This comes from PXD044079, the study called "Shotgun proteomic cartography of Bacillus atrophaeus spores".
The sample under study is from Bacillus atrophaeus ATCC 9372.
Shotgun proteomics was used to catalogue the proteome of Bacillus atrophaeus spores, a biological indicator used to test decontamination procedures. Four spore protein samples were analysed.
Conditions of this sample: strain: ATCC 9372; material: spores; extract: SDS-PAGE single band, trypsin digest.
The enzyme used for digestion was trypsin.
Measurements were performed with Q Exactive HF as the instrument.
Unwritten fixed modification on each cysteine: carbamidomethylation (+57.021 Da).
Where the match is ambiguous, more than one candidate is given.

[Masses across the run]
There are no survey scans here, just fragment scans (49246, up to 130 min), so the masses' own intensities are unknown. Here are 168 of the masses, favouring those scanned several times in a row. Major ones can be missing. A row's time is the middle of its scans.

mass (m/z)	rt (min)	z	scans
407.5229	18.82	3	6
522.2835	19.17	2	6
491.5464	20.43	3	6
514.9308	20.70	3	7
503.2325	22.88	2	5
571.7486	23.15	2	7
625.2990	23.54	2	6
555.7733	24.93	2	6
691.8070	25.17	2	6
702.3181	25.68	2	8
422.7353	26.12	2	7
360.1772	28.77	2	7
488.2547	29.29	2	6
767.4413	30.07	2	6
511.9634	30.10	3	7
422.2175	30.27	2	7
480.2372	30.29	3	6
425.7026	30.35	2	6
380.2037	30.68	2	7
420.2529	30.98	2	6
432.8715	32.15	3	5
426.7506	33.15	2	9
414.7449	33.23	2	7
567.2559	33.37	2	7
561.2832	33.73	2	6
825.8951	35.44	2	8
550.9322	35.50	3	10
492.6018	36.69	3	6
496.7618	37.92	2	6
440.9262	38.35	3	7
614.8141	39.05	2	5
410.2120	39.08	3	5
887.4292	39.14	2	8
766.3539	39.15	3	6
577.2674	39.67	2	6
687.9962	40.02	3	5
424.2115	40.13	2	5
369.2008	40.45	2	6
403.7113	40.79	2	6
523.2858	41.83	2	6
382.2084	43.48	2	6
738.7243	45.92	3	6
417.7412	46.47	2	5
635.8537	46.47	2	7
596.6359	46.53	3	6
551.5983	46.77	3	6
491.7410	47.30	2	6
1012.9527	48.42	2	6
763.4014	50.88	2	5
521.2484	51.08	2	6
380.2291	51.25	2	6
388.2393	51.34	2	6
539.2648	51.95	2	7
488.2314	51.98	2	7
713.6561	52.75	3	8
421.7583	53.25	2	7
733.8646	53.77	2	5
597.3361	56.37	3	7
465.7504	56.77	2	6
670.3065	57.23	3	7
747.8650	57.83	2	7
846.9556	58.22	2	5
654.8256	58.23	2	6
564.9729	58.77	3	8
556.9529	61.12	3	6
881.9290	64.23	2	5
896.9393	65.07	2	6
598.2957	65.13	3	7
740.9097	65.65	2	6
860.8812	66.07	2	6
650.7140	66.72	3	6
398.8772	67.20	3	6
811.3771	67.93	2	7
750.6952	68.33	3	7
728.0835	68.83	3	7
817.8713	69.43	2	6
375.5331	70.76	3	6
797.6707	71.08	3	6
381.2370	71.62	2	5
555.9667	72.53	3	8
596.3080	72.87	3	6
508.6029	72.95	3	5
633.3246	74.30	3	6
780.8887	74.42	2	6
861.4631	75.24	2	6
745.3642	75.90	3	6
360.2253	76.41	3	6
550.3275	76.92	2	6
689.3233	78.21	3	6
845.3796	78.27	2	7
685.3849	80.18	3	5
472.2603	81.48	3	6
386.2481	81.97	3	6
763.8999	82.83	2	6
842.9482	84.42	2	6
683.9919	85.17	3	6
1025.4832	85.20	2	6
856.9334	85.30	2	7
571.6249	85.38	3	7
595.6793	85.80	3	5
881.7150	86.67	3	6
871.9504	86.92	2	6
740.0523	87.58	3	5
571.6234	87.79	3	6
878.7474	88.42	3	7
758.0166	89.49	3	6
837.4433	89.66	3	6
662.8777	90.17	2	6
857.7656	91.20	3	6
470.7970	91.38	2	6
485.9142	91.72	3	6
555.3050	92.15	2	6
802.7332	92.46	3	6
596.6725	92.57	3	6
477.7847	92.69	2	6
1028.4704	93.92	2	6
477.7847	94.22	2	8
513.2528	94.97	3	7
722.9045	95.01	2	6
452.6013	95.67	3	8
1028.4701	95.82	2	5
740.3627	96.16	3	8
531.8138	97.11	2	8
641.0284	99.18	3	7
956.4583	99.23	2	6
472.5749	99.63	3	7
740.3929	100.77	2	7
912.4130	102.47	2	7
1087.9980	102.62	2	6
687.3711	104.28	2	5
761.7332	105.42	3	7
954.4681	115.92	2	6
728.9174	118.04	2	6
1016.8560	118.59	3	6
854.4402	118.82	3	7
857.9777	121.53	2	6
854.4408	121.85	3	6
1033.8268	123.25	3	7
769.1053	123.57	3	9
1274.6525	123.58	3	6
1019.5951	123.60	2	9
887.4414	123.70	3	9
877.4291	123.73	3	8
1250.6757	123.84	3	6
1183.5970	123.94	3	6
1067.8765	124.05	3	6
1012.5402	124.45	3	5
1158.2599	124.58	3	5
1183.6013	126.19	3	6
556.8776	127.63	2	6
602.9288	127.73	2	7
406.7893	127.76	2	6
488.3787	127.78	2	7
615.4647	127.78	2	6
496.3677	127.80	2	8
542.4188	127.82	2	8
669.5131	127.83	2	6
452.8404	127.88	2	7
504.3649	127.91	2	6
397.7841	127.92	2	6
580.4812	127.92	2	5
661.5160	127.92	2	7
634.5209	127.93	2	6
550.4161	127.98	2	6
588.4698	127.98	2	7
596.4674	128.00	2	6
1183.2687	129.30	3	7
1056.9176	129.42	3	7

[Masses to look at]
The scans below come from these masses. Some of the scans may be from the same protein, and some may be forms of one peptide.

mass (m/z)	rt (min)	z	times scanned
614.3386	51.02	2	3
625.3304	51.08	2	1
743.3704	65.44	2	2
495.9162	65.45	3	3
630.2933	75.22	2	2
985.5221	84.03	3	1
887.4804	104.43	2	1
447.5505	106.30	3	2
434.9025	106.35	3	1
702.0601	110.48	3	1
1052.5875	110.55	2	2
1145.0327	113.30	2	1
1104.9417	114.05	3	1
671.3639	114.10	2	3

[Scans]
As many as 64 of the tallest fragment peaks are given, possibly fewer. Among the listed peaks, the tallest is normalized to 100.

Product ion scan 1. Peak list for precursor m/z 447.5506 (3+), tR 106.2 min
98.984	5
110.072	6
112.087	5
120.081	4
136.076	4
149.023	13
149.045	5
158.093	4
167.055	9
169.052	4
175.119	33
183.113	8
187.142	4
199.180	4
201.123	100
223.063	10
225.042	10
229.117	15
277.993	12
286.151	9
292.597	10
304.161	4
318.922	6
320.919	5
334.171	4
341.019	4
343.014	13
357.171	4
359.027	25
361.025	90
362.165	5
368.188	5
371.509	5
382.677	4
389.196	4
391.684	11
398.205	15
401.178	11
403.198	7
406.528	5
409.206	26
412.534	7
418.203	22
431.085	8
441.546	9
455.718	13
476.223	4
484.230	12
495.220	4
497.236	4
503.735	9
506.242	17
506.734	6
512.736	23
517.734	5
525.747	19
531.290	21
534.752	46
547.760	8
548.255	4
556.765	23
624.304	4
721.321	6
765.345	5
Candidate sequences:
  DLTTDLIINER, carrying a calcium ion in place of two protons (+37.947 Da) at an undetermined site (90%)
Protein: Large ribosomal subunit protein bL17 (rplQ, A0ABN3ZHH9)
Identified fragments:
| m/z | ion |
|---|---|
| 112.087 | imm R-NH3 |
| 158.093 | y(1)-NH3 |
| 175.119 | y(1) |
| 201.123 | a(2) |
| 229.117 | b(2) |
| 286.151 | y(2)-H2O |
| 304.161 | y(2) |
| 401.178 | y(3)-NH3 |
| 409.206 | y(10) 3+ |
| 418.203 | y(3) |
| 441.546 | p-H2O 3+ |
| 455.718 | y(7) 2+ |
| 497.236 | y(8)-H2O 2+ |
| 506.242 | y(8) 2+ |
| 531.290 | y(4) |
| 547.760 | y(9)-H2O 2+ |
| 548.255 | y(9)-NH3 2+ |
| 556.765 | y(9) 2+ |

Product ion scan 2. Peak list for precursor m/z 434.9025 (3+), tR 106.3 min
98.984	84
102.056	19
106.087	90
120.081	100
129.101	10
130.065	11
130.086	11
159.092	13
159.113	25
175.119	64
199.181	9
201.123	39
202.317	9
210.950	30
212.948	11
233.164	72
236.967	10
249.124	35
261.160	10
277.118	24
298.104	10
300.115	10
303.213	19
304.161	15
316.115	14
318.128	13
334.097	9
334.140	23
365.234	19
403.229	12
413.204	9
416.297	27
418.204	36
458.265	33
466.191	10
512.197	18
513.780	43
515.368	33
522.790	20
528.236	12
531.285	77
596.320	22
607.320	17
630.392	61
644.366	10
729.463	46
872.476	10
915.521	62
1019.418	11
Relative to scan 1, this peptide measures about 37.94 Da lighter. The peaks in common include that scan's y(1), y(2), y(3) and y(4).
Candidate sequences:
  DLTTDLIINER (99%)
Protein: Large ribosomal subunit protein bL17 (rplQ, A0ABN3ZHH9)
Identified fragments:
| m/z | ion |
|---|---|
| 102.056 | imm E |
| 175.119 | y(1) |
| 201.123 | a(2) |
| 304.161 | y(2) |
| 413.204 | b(4)-H2O |
| 418.204 | y(3) |
| 528.236 | b(5)-H2O |
| 531.285 | y(4) |
| 644.366 | y(5) |
| 872.476 | y(7) |

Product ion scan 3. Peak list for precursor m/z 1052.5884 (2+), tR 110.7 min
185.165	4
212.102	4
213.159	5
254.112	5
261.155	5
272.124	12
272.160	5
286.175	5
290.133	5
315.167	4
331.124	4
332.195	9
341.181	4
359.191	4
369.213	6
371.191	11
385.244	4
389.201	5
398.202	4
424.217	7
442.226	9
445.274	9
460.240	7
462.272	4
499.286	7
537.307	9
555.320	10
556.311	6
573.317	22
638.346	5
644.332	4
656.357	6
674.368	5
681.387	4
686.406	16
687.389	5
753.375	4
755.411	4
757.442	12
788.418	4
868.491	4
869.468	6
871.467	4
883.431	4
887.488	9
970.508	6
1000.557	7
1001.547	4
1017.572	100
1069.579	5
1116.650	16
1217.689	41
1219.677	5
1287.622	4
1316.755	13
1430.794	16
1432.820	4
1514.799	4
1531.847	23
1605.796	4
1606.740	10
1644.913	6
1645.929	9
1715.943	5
Candidate sequences:
  TSTVALTNVTVPYALQIANK (99%)
Protein: Alanine dehydrogenase (BATR1942_13785, A0ABM5M0W5)
Identified fragments:
| m/z | ion |
|---|---|
| 261.155 | y(2) |
| 272.124 | b(3)-H2O |
| 272.160 | internal TVA |
| 286.175 | internal ALT |
| 290.133 | b(3) |
| 315.167 | y(3)-NH3 |
| 332.195 | y(3) |
| 359.191 | internal STVA |
| 371.191 | b(4)-H2O |
| 385.244 | internal TVAL |
| 389.201 | b(4) |
| 442.226 | b(5)-H2O |
| 445.274 | y(4) |
| 460.240 | b(5) |
| 555.320 | b(6)-H2O |
| 556.311 | y(5)-NH3 |
| 573.317 | b(6) |
| 656.357 | b(7)-H2O |
| 674.368 | b(7) |
| 686.406 | y(6) |
| 757.442 | y(7) |
| 788.418 | b(8) |
| 869.468 | b(9)-H2O |
| 887.488 | b(9) |
| 970.508 | b(10)-H2O |
| 1000.557 | y(9)-NH3 |
| 1017.572 | y(9) |
| 1069.579 | b(11)-H2O |
| 1116.650 | y(10) |
| 1217.689 | y(11) |
| 1316.755 | y(12) |
| 1430.794 | y(13) |
| 1514.799 | b(15)-NH3 |
| 1531.847 | b(15) |
| 1644.913 | y(15) |
| 1645.929 | y(15) isotope |
| 1715.943 | y(16) |

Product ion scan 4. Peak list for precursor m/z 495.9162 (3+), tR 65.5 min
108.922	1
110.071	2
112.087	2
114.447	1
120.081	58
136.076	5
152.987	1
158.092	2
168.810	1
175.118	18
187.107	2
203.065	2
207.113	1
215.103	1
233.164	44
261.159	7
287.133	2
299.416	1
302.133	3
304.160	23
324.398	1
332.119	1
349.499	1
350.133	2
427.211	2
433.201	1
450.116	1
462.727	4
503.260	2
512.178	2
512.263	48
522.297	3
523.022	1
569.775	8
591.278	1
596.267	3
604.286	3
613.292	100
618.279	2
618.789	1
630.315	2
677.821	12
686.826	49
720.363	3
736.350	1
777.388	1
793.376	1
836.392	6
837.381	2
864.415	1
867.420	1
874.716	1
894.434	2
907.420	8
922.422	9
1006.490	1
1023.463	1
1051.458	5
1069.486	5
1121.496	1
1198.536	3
Candidate sequences:
  LFSDVATRYEER (99%)
Protein: Large ribosomal subunit protein bL17 (rplQ, A0ABN3ZHH9)
Identified fragments:
| m/z | ion |
|---|---|
| 112.087 | imm R-NH3 |
| 120.081 | imm F |
| 136.076 | imm Y |
| 158.092 | y(1)-NH3 |
| 175.118 | y(1) |
| 187.107 | internal DV-CO |
| 203.065 | internal SD |
| 215.103 | internal DV |
| 233.164 | a(2) |
| 261.159 | b(2) |
| 287.133 | y(2)-NH3 |
| 302.133 | internal SDV |
| 304.160 | y(2) |
| 350.133 | internal FSD |
| 427.211 | y(6) 2+ |
| 433.201 | y(3) |
| 462.727 | y(7) 2+ |
| 503.260 | y(8)-H2O 2+ |
| 512.263 | y(8) 2+ |
| 569.775 | y(9) 2+ |
| 596.267 | y(4) |
| 604.286 | y(10)-H2O 2+ |
| 613.292 | y(10) 2+ |
| 677.821 | y(11)-H2O 2+ |
| 686.826 | y(11) 2+ |
| 836.392 | y(6)-NH3 |
| 907.420 | y(7)-NH3 |
| 1006.490 | y(8)-NH3 |

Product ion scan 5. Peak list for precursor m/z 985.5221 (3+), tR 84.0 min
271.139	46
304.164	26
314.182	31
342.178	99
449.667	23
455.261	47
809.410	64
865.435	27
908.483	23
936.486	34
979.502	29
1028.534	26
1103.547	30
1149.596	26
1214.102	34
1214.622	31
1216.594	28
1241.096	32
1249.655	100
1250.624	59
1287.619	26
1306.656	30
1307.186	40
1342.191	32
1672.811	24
Candidate sequences:
  GAAAAIAENQALKAGLNTANGHVTYEAVAR selected as M+2 (90%)
Protein: Alanine dehydrogenase (BATR1942_13785, A0ABM5M0W5)
Identified fragments:
| m/z | ion |
|---|---|
| 271.139 | b(4) |
| 314.182 | a(5) |
| 342.178 | b(5) |
| 455.261 | b(6) |
| 809.410 | y(7) |
| 908.483 | y(8) |
| 936.486 | y(18) 2+ |
| 1028.534 | y(20) 2+ |
| 1149.596 | y(22) 2+ |
| 1214.102 | y(23) 2+ |
| 1216.594 | y(11) |
| 1249.655 | y(24) 2+ |
| 1287.619 | y(12) |
| 1672.811 | y(16) |

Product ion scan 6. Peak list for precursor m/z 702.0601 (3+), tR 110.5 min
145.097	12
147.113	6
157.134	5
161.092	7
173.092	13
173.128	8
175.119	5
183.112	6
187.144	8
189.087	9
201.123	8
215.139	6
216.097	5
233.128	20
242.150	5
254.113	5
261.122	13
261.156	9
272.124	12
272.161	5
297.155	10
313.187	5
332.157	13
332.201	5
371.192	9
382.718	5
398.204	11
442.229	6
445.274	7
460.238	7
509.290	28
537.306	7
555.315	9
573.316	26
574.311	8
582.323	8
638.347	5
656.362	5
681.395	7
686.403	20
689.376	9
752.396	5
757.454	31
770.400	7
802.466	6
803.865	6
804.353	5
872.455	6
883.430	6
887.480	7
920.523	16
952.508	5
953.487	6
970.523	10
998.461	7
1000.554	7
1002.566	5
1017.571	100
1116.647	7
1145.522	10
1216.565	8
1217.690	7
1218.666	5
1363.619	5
The same neutral mass as scan 3, in a different charge state and at about the same time. Recurring here: that scan's b(6), b(9), y(2), y(4), y(7), y(9), y(10) and y(11).
Candidate sequences:
  TSTVALTNVTVPYALQIANK (99%)
Protein: Alanine dehydrogenase (BATR1942_13785, A0ABM5M0W5)
Identified fragments:
| m/z | ion |
|---|---|
| 147.113 | y(1) |
| 161.092 | a(2) |
| 173.128 | internal TV-CO |
| 183.112 | internal TV-H2O |
| 187.144 | internal LT-CO |
| 189.087 | b(2) |
| 201.123 | internal TV |
| 215.139 | internal LT |
| 216.097 | internal TN |
| 233.128 | internal PY-CO |
| 242.150 | internal LQ |
| 261.122 | internal PY |
| 261.156 | y(2) |
| 272.124 | b(3)-H2O |
| 272.161 | internal TVA |
| 313.187 | internal ALQ |
| 371.192 | b(4)-H2O |
| 442.229 | b(5)-H2O |
| 445.274 | y(4) |
| 460.238 | b(5) |
| 509.290 | y(9) 2+ |
| 555.315 | b(6)-H2O |
| 573.316 | b(6) |
| 656.362 | b(7)-H2O |
| 757.454 | y(7) |
| 770.400 | b(8)-H2O |
| 887.480 | b(9) |
| 920.523 | y(8) |
| 970.523 | b(10)-H2O |
| 1000.554 | y(9)-NH3 |
| 1017.571 | y(9) |
| 1116.647 | y(10) |
| 1217.690 | y(11) |
Looks chimeric with: TALTIGADFAFDSYGDWKK (3+), giving b(2) 173.092, y(7) 883.430, y(8) 998.461, y(9) 1145.522, y(10) 1216.565

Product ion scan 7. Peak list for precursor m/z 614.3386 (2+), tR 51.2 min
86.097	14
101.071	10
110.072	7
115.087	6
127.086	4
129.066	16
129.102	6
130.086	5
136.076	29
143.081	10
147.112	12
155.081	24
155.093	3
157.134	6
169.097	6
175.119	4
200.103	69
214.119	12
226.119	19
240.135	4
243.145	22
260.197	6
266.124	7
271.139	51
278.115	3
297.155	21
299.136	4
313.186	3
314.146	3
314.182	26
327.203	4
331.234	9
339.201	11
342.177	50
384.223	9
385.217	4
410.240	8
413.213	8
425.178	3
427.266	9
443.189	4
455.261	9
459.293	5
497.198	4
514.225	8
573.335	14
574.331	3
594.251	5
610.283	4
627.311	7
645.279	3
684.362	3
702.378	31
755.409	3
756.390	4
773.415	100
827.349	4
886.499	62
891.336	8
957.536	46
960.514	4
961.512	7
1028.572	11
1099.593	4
Candidate sequences:
  GAAAAIAENQALK (99%)
Protein: Alanine dehydrogenase (BATR1942_13785, A0ABM5M0W5)
Identified fragments:
| m/z | ion |
|---|---|
| 86.097 | imm L/I |
| 101.071 | a(2) |
| 115.087 | internal AA-CO |
| 129.066 | b(2) |
| 129.102 | y(1)-H2O |
| 130.086 | y(1)-NH3 |
| 143.081 | internal AA |
| 147.112 | y(1) |
| 200.103 | b(3) |
| 214.119 | internal AAA |
| 243.145 | a(4) |
| 260.197 | y(2) |
| 271.139 | b(4) |
| 313.186 | internal QAL |
| 314.146 | internal NQA |
| 314.182 | a(5) |
| 327.203 | internal AAAI |
| 331.234 | y(3) |
| 342.177 | b(5) |
| 427.266 | a(6) |
| 443.189 | internal AENQ |
| 455.261 | b(6) |
| 459.293 | y(4) |
| 573.335 | y(5) |
| 684.362 | y(6)-H2O |
| 702.378 | y(6) |
| 755.409 | y(7)-H2O |
| 756.390 | y(7)-NH3 |
| 773.415 | y(7) |
| 886.499 | y(8) |
| 957.536 | y(9) |
| 1028.572 | y(10) |

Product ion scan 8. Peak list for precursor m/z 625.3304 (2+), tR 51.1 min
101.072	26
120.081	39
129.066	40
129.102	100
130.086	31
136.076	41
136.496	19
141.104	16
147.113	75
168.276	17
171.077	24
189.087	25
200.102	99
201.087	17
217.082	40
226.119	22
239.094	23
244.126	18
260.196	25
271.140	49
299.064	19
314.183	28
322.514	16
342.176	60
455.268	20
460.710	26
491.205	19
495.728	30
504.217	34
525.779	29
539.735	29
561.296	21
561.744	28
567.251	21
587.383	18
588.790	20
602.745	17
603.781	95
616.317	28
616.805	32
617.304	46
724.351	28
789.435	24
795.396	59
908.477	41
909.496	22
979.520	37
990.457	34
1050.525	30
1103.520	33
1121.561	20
Relative to scan 7, this peptide measures about 21.98 Da heavier. Recurring here: that scan's b(2), b(3), b(4), b(5), y(1) and y(2). Moved by the same mass: scan 7's y(6) to 724.351, y(7) to 795.396, y(8) to 908.477, y(9) to 979.520.
Candidate sequences:
  GAAAAIAENQALK + a sodium ion in place of a proton (+21.982 Da) (site open) (90%)
Protein: Alanine dehydrogenase (BATR1942_13785, A0ABM5M0W5)
Identified fragments:
| m/z | ion |
|---|---|
| 101.072 | a(2) |
| 129.066 | b(2) |
| 129.102 | y(1)-H2O |
| 130.086 | y(1)-NH3 |
| 147.113 | y(1) |
| 200.102 | b(3) |
| 260.196 | y(2) |
| 271.140 | b(4) |
| 314.183 | a(5) |
| 342.176 | b(5) |
| 525.779 | y(10) 2+ |
| 561.296 | y(11) 2+ |
| 616.317 | p-H2O 2+ |
| 724.351 | y(6) |
| 795.396 | y(7) |
| 908.477 | y(8) |
| 979.520 | y(9) |
| 990.457 | b(11) |

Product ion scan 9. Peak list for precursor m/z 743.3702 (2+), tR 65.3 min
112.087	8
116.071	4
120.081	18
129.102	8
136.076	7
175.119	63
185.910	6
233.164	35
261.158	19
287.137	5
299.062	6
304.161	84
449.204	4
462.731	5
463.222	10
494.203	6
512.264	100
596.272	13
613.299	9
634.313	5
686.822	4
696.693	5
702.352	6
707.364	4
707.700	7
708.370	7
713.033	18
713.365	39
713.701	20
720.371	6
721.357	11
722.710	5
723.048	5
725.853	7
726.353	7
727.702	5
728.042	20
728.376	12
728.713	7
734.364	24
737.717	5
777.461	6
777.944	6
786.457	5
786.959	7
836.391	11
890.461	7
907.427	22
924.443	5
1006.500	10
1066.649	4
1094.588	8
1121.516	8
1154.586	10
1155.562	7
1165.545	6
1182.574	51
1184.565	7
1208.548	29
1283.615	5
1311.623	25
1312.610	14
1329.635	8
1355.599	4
The same neutral mass as scan 4, at another charge and at about the same time. The peaks in common include that scan's b(2), y(1), y(2), y(4), y(7) 2+, y(8) 2+, y(10) 2+ and y(11) 2+.
Candidate sequences:
  LFSDVATRYEER (99%)
Protein: Large ribosomal subunit protein bL17 (rplQ, A0ABN3ZHH9)
Identified fragments:
| m/z | ion |
|---|---|
| 112.087 | imm R-NH3 |
| 120.081 | imm F |
| 136.076 | imm Y |
| 175.119 | y(1) |
| 233.164 | a(2) |
| 261.158 | b(2) |
| 287.137 | y(2)-NH3 |
| 304.161 | y(2) |
| 449.204 | internal FSDV |
| 462.731 | y(7) 2+ |
| 463.222 | b(4) |
| 512.264 | y(8) 2+ |
| 596.272 | y(4) |
| 613.299 | y(10) 2+ |
| 686.822 | y(11) 2+ |
| 734.364 | b(7) |
| 836.391 | y(6)-NH3 |
| 890.461 | b(8) |
| 907.427 | y(7)-NH3 |
| 924.443 | y(7) |
| 1006.500 | y(8)-NH3 |
| 1121.516 | y(9)-NH3 |
| 1154.586 | a(10) |
| 1165.545 | b(10)-NH3 |
| 1182.574 | b(10) |
| 1208.548 | y(10)-NH3 |
| 1311.623 | b(11) |
| 1355.599 | y(11)-NH3 |

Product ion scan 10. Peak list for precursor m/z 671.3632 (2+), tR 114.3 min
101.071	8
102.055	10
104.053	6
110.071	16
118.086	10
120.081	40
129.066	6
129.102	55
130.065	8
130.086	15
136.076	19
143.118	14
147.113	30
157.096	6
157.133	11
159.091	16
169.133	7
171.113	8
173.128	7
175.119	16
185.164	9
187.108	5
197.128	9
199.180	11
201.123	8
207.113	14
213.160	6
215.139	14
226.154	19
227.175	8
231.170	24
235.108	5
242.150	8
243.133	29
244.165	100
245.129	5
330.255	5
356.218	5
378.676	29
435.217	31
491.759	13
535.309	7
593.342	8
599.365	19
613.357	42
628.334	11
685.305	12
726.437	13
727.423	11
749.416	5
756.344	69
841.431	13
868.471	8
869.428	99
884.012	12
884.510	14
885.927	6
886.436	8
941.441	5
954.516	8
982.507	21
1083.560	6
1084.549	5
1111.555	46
Candidate sequences:
  RGDGAPMAIIELV (99%)
Protein: Large ribosomal subunit protein bL17 (rplQ, A0ABN3ZHH9)
Identified fragments:
| m/z | ion |
|---|---|
| 102.055 | imm E |
| 104.053 | imm M |
| 118.086 | y(1) |
| 213.160 | y(2)-H2O |
| 231.170 | y(2) |
| 356.218 | internal IIE |
| 378.676 | b(8) 2+ |
| 435.217 | b(9) 2+ |
| 491.759 | b(10) 2+ |
| 685.305 | b(7) |
| 756.344 | b(8) |
| 841.431 | a(9) |
| 869.428 | b(9) |
| 954.516 | a(10) |
| 982.507 | b(10) |
| 1083.560 | a(11) |
| 1111.555 | b(11) |

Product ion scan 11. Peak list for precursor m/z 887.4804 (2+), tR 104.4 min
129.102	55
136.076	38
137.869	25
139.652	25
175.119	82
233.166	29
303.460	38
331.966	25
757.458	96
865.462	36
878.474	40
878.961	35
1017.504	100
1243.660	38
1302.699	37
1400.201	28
Candidate sequences:
  AMLRDLTTDLIINER (90%)
Protein: Large ribosomal subunit protein bL17 (rplQ, A0ABN3ZHH9)
Identified fragments:
| m/z | ion |
|---|---|
| 175.119 | y(1) |
| 757.458 | y(6) |
| 878.474 | p-H2O 2+ |
| 878.961 | p-NH3 2+ |
| 1017.504 | b(9) |
| 1243.660 | b(11) |
| 1302.699 | y(11) |

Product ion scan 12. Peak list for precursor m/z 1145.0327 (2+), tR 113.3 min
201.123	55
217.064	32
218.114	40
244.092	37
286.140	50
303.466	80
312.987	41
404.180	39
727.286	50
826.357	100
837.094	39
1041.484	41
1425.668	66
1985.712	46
Candidate sequences:
  DLGYDYVSAEKALQDESSVAGA selected as M+1 (60%)
  other (40%)
Protein: Alanine dehydrogenase (BATR1942_13785, A0ABM5M0W5), if the peptide is right
Identified fragments:
| m/z | ion |
|---|---|
| 201.123 | a(2) |
| 218.114 | y(3) |
| 244.092 | internal QD |
| 286.140 | b(3) |
| 727.286 | b(6) |
| 826.357 | b(7) |
| 1425.668 | b(13) |

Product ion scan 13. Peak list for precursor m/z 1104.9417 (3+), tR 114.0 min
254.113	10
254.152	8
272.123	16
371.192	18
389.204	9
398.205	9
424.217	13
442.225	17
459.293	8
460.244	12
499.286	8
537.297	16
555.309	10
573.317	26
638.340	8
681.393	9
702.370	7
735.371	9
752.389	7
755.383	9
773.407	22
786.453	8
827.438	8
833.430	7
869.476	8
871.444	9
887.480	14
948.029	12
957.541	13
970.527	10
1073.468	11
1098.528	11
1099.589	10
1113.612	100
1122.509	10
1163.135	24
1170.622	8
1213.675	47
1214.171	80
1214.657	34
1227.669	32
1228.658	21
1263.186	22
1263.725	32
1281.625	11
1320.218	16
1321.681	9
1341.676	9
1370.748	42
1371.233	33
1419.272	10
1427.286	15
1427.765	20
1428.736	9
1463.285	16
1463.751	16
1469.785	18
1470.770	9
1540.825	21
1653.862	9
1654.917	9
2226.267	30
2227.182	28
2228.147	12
Relative to scan 3, the neutral mass is about 1208.64 Da heavier. Shared peaks include scan 3's b(4), b(5), b(6) and b(9). Shifted by that mass: scan 3's y(2) to 1469.785 (y(15) here), y(3) to 1540.825 (y(16) here).
Candidate sequences:
  TSTVALTNVTVPYALQIANKGAAAAIAENQALK (99%)
Protein: Alanine dehydrogenase (BATR1942_13785, A0ABM5M0W5)
Identified fragments:
| m/z | ion |
|---|---|
| 272.123 | b(3)-H2O |
| 371.192 | b(4)-H2O |
| 389.204 | b(4) |
| 442.225 | b(5)-H2O |
| 459.293 | y(4) |
| 460.244 | b(5) |
| 555.309 | b(6)-H2O |
| 573.317 | b(6) |
| 702.370 | y(6) |
| 773.407 | y(7) |
| 869.476 | b(9)-H2O |
| 887.480 | b(9) |
| 948.029 | y(19) 2+ |
| 957.541 | y(9) |
| 970.527 | b(10)-H2O |
| 1113.612 | y(22) 2+ |
| 1163.135 | y(23) 2+ |
| 1213.675 | y(24) 2+ |
| 1214.171 | b(25) 2+ |
| 1227.669 | y(13) |
| 1263.186 | y(25) 2+ |
| 1320.218 | y(26) 2+ |
| 1370.748 | b(28) 2+ |
| 1419.272 | b(29)-NH3 2+ |
| 1427.286 | y(28) 2+ |
| 1427.765 | b(29) 2+ |
| 1469.785 | y(15) |
| 1540.825 | y(16) |
| 2226.267 | y(22) |

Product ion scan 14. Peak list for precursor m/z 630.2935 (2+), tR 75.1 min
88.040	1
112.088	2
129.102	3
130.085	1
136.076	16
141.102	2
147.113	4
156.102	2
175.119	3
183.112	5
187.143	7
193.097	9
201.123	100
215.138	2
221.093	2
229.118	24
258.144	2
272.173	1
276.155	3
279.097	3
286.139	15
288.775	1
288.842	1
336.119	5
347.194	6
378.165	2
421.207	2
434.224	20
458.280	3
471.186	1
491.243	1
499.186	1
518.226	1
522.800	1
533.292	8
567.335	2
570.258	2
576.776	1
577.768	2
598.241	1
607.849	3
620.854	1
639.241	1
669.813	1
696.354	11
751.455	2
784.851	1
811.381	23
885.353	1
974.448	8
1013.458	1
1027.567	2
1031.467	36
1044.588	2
Candidate sequences:
  DLGYDYVSAEK (99%)
Protein: Alanine dehydrogenase (BATR1942_13785, A0ABM5M0W5)
Identified fragments:
| m/z | ion |
|---|---|
| 88.040 | a(1) |
| 129.102 | y(1)-H2O |
| 130.085 | y(1)-NH3 |
| 136.076 | imm Y |
| 147.113 | y(1) |
| 193.097 | internal GY-CO |
| 201.123 | a(2) |
| 221.093 | internal GY |
| 229.118 | b(2) |
| 258.144 | a(3) |
| 276.155 | y(2) |
| 279.097 | internal YD |
| 286.139 | b(3) |
| 336.119 | internal GYD |
| 347.194 | y(3) |
| 378.165 | internal DYV |
| 421.207 | internal YVSA |
| 434.224 | y(4) |
| 533.292 | y(5) |
| 696.354 | y(6) |
| 811.381 | y(7) |
| 974.448 | y(8) |
| 1013.458 | y(9)-H2O |
| 1031.467 | y(9) |

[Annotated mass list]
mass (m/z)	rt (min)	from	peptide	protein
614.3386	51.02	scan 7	GAAAAIAENQALK	Alanine dehydrogenase (A0ABM5M0W5)
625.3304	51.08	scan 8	GAAAAIAENQALK with a sodium ion in place of a proton (+21.982 Da) (unlocalised)	Alanine dehydrogenase (A0ABM5M0W5)
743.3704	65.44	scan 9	LFSDVATRYEER	rplQ
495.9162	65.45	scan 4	LFSDVATRYEER	rplQ
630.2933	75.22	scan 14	DLGYDYVSAEK	Alanine dehydrogenase (A0ABM5M0W5)
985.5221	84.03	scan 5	GAAAAIAENQALKAGLNTANGHVTYEAVAR selected as M+2	Alanine dehydrogenase (A0ABM5M0W5)
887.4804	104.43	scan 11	AMLRDLTTDLIINER	rplQ
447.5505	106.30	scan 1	DLTTDLIINER and a calcium ion in place of two protons (+37.947 Da), position not fixed by the fragments	rplQ
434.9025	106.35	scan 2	DLTTDLIINER	rplQ
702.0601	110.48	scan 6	TSTVALTNVTVPYALQIANK	Alanine dehydrogenase (A0ABM5M0W5)
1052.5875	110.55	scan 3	TSTVALTNVTVPYALQIANK	Alanine dehydrogenase (A0ABM5M0W5)
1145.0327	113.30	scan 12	DLGYDYVSAEKALQDESSVAGA selected as M+1 (uncertain)	Alanine dehydrogenase (A0ABM5M0W5), if the peptide is right
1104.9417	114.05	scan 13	TSTVALTNVTVPYALQIANKGAAAAIAENQALK	Alanine dehydrogenase (A0ABM5M0W5)
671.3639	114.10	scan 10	RGDGAPMAIIELV	rplQ

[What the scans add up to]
- Scans 1, 2, 4, 9, 10 and 11: 4 peptides of Large ribosomal subunit protein bL17 (rplQ, A0ABN3ZHH9). These scans cover residues 15-29, 83-94 and 108-120 of its 120 residues.
- Scans 3, 5, 6, 7, 8, 13 and 14: 5 peptides of Alanine dehydrogenase (BATR1942_13785, A0ABM5M0W5). These scans cover residues 307-367 of its 378 residues. Scan 12 may belong here too.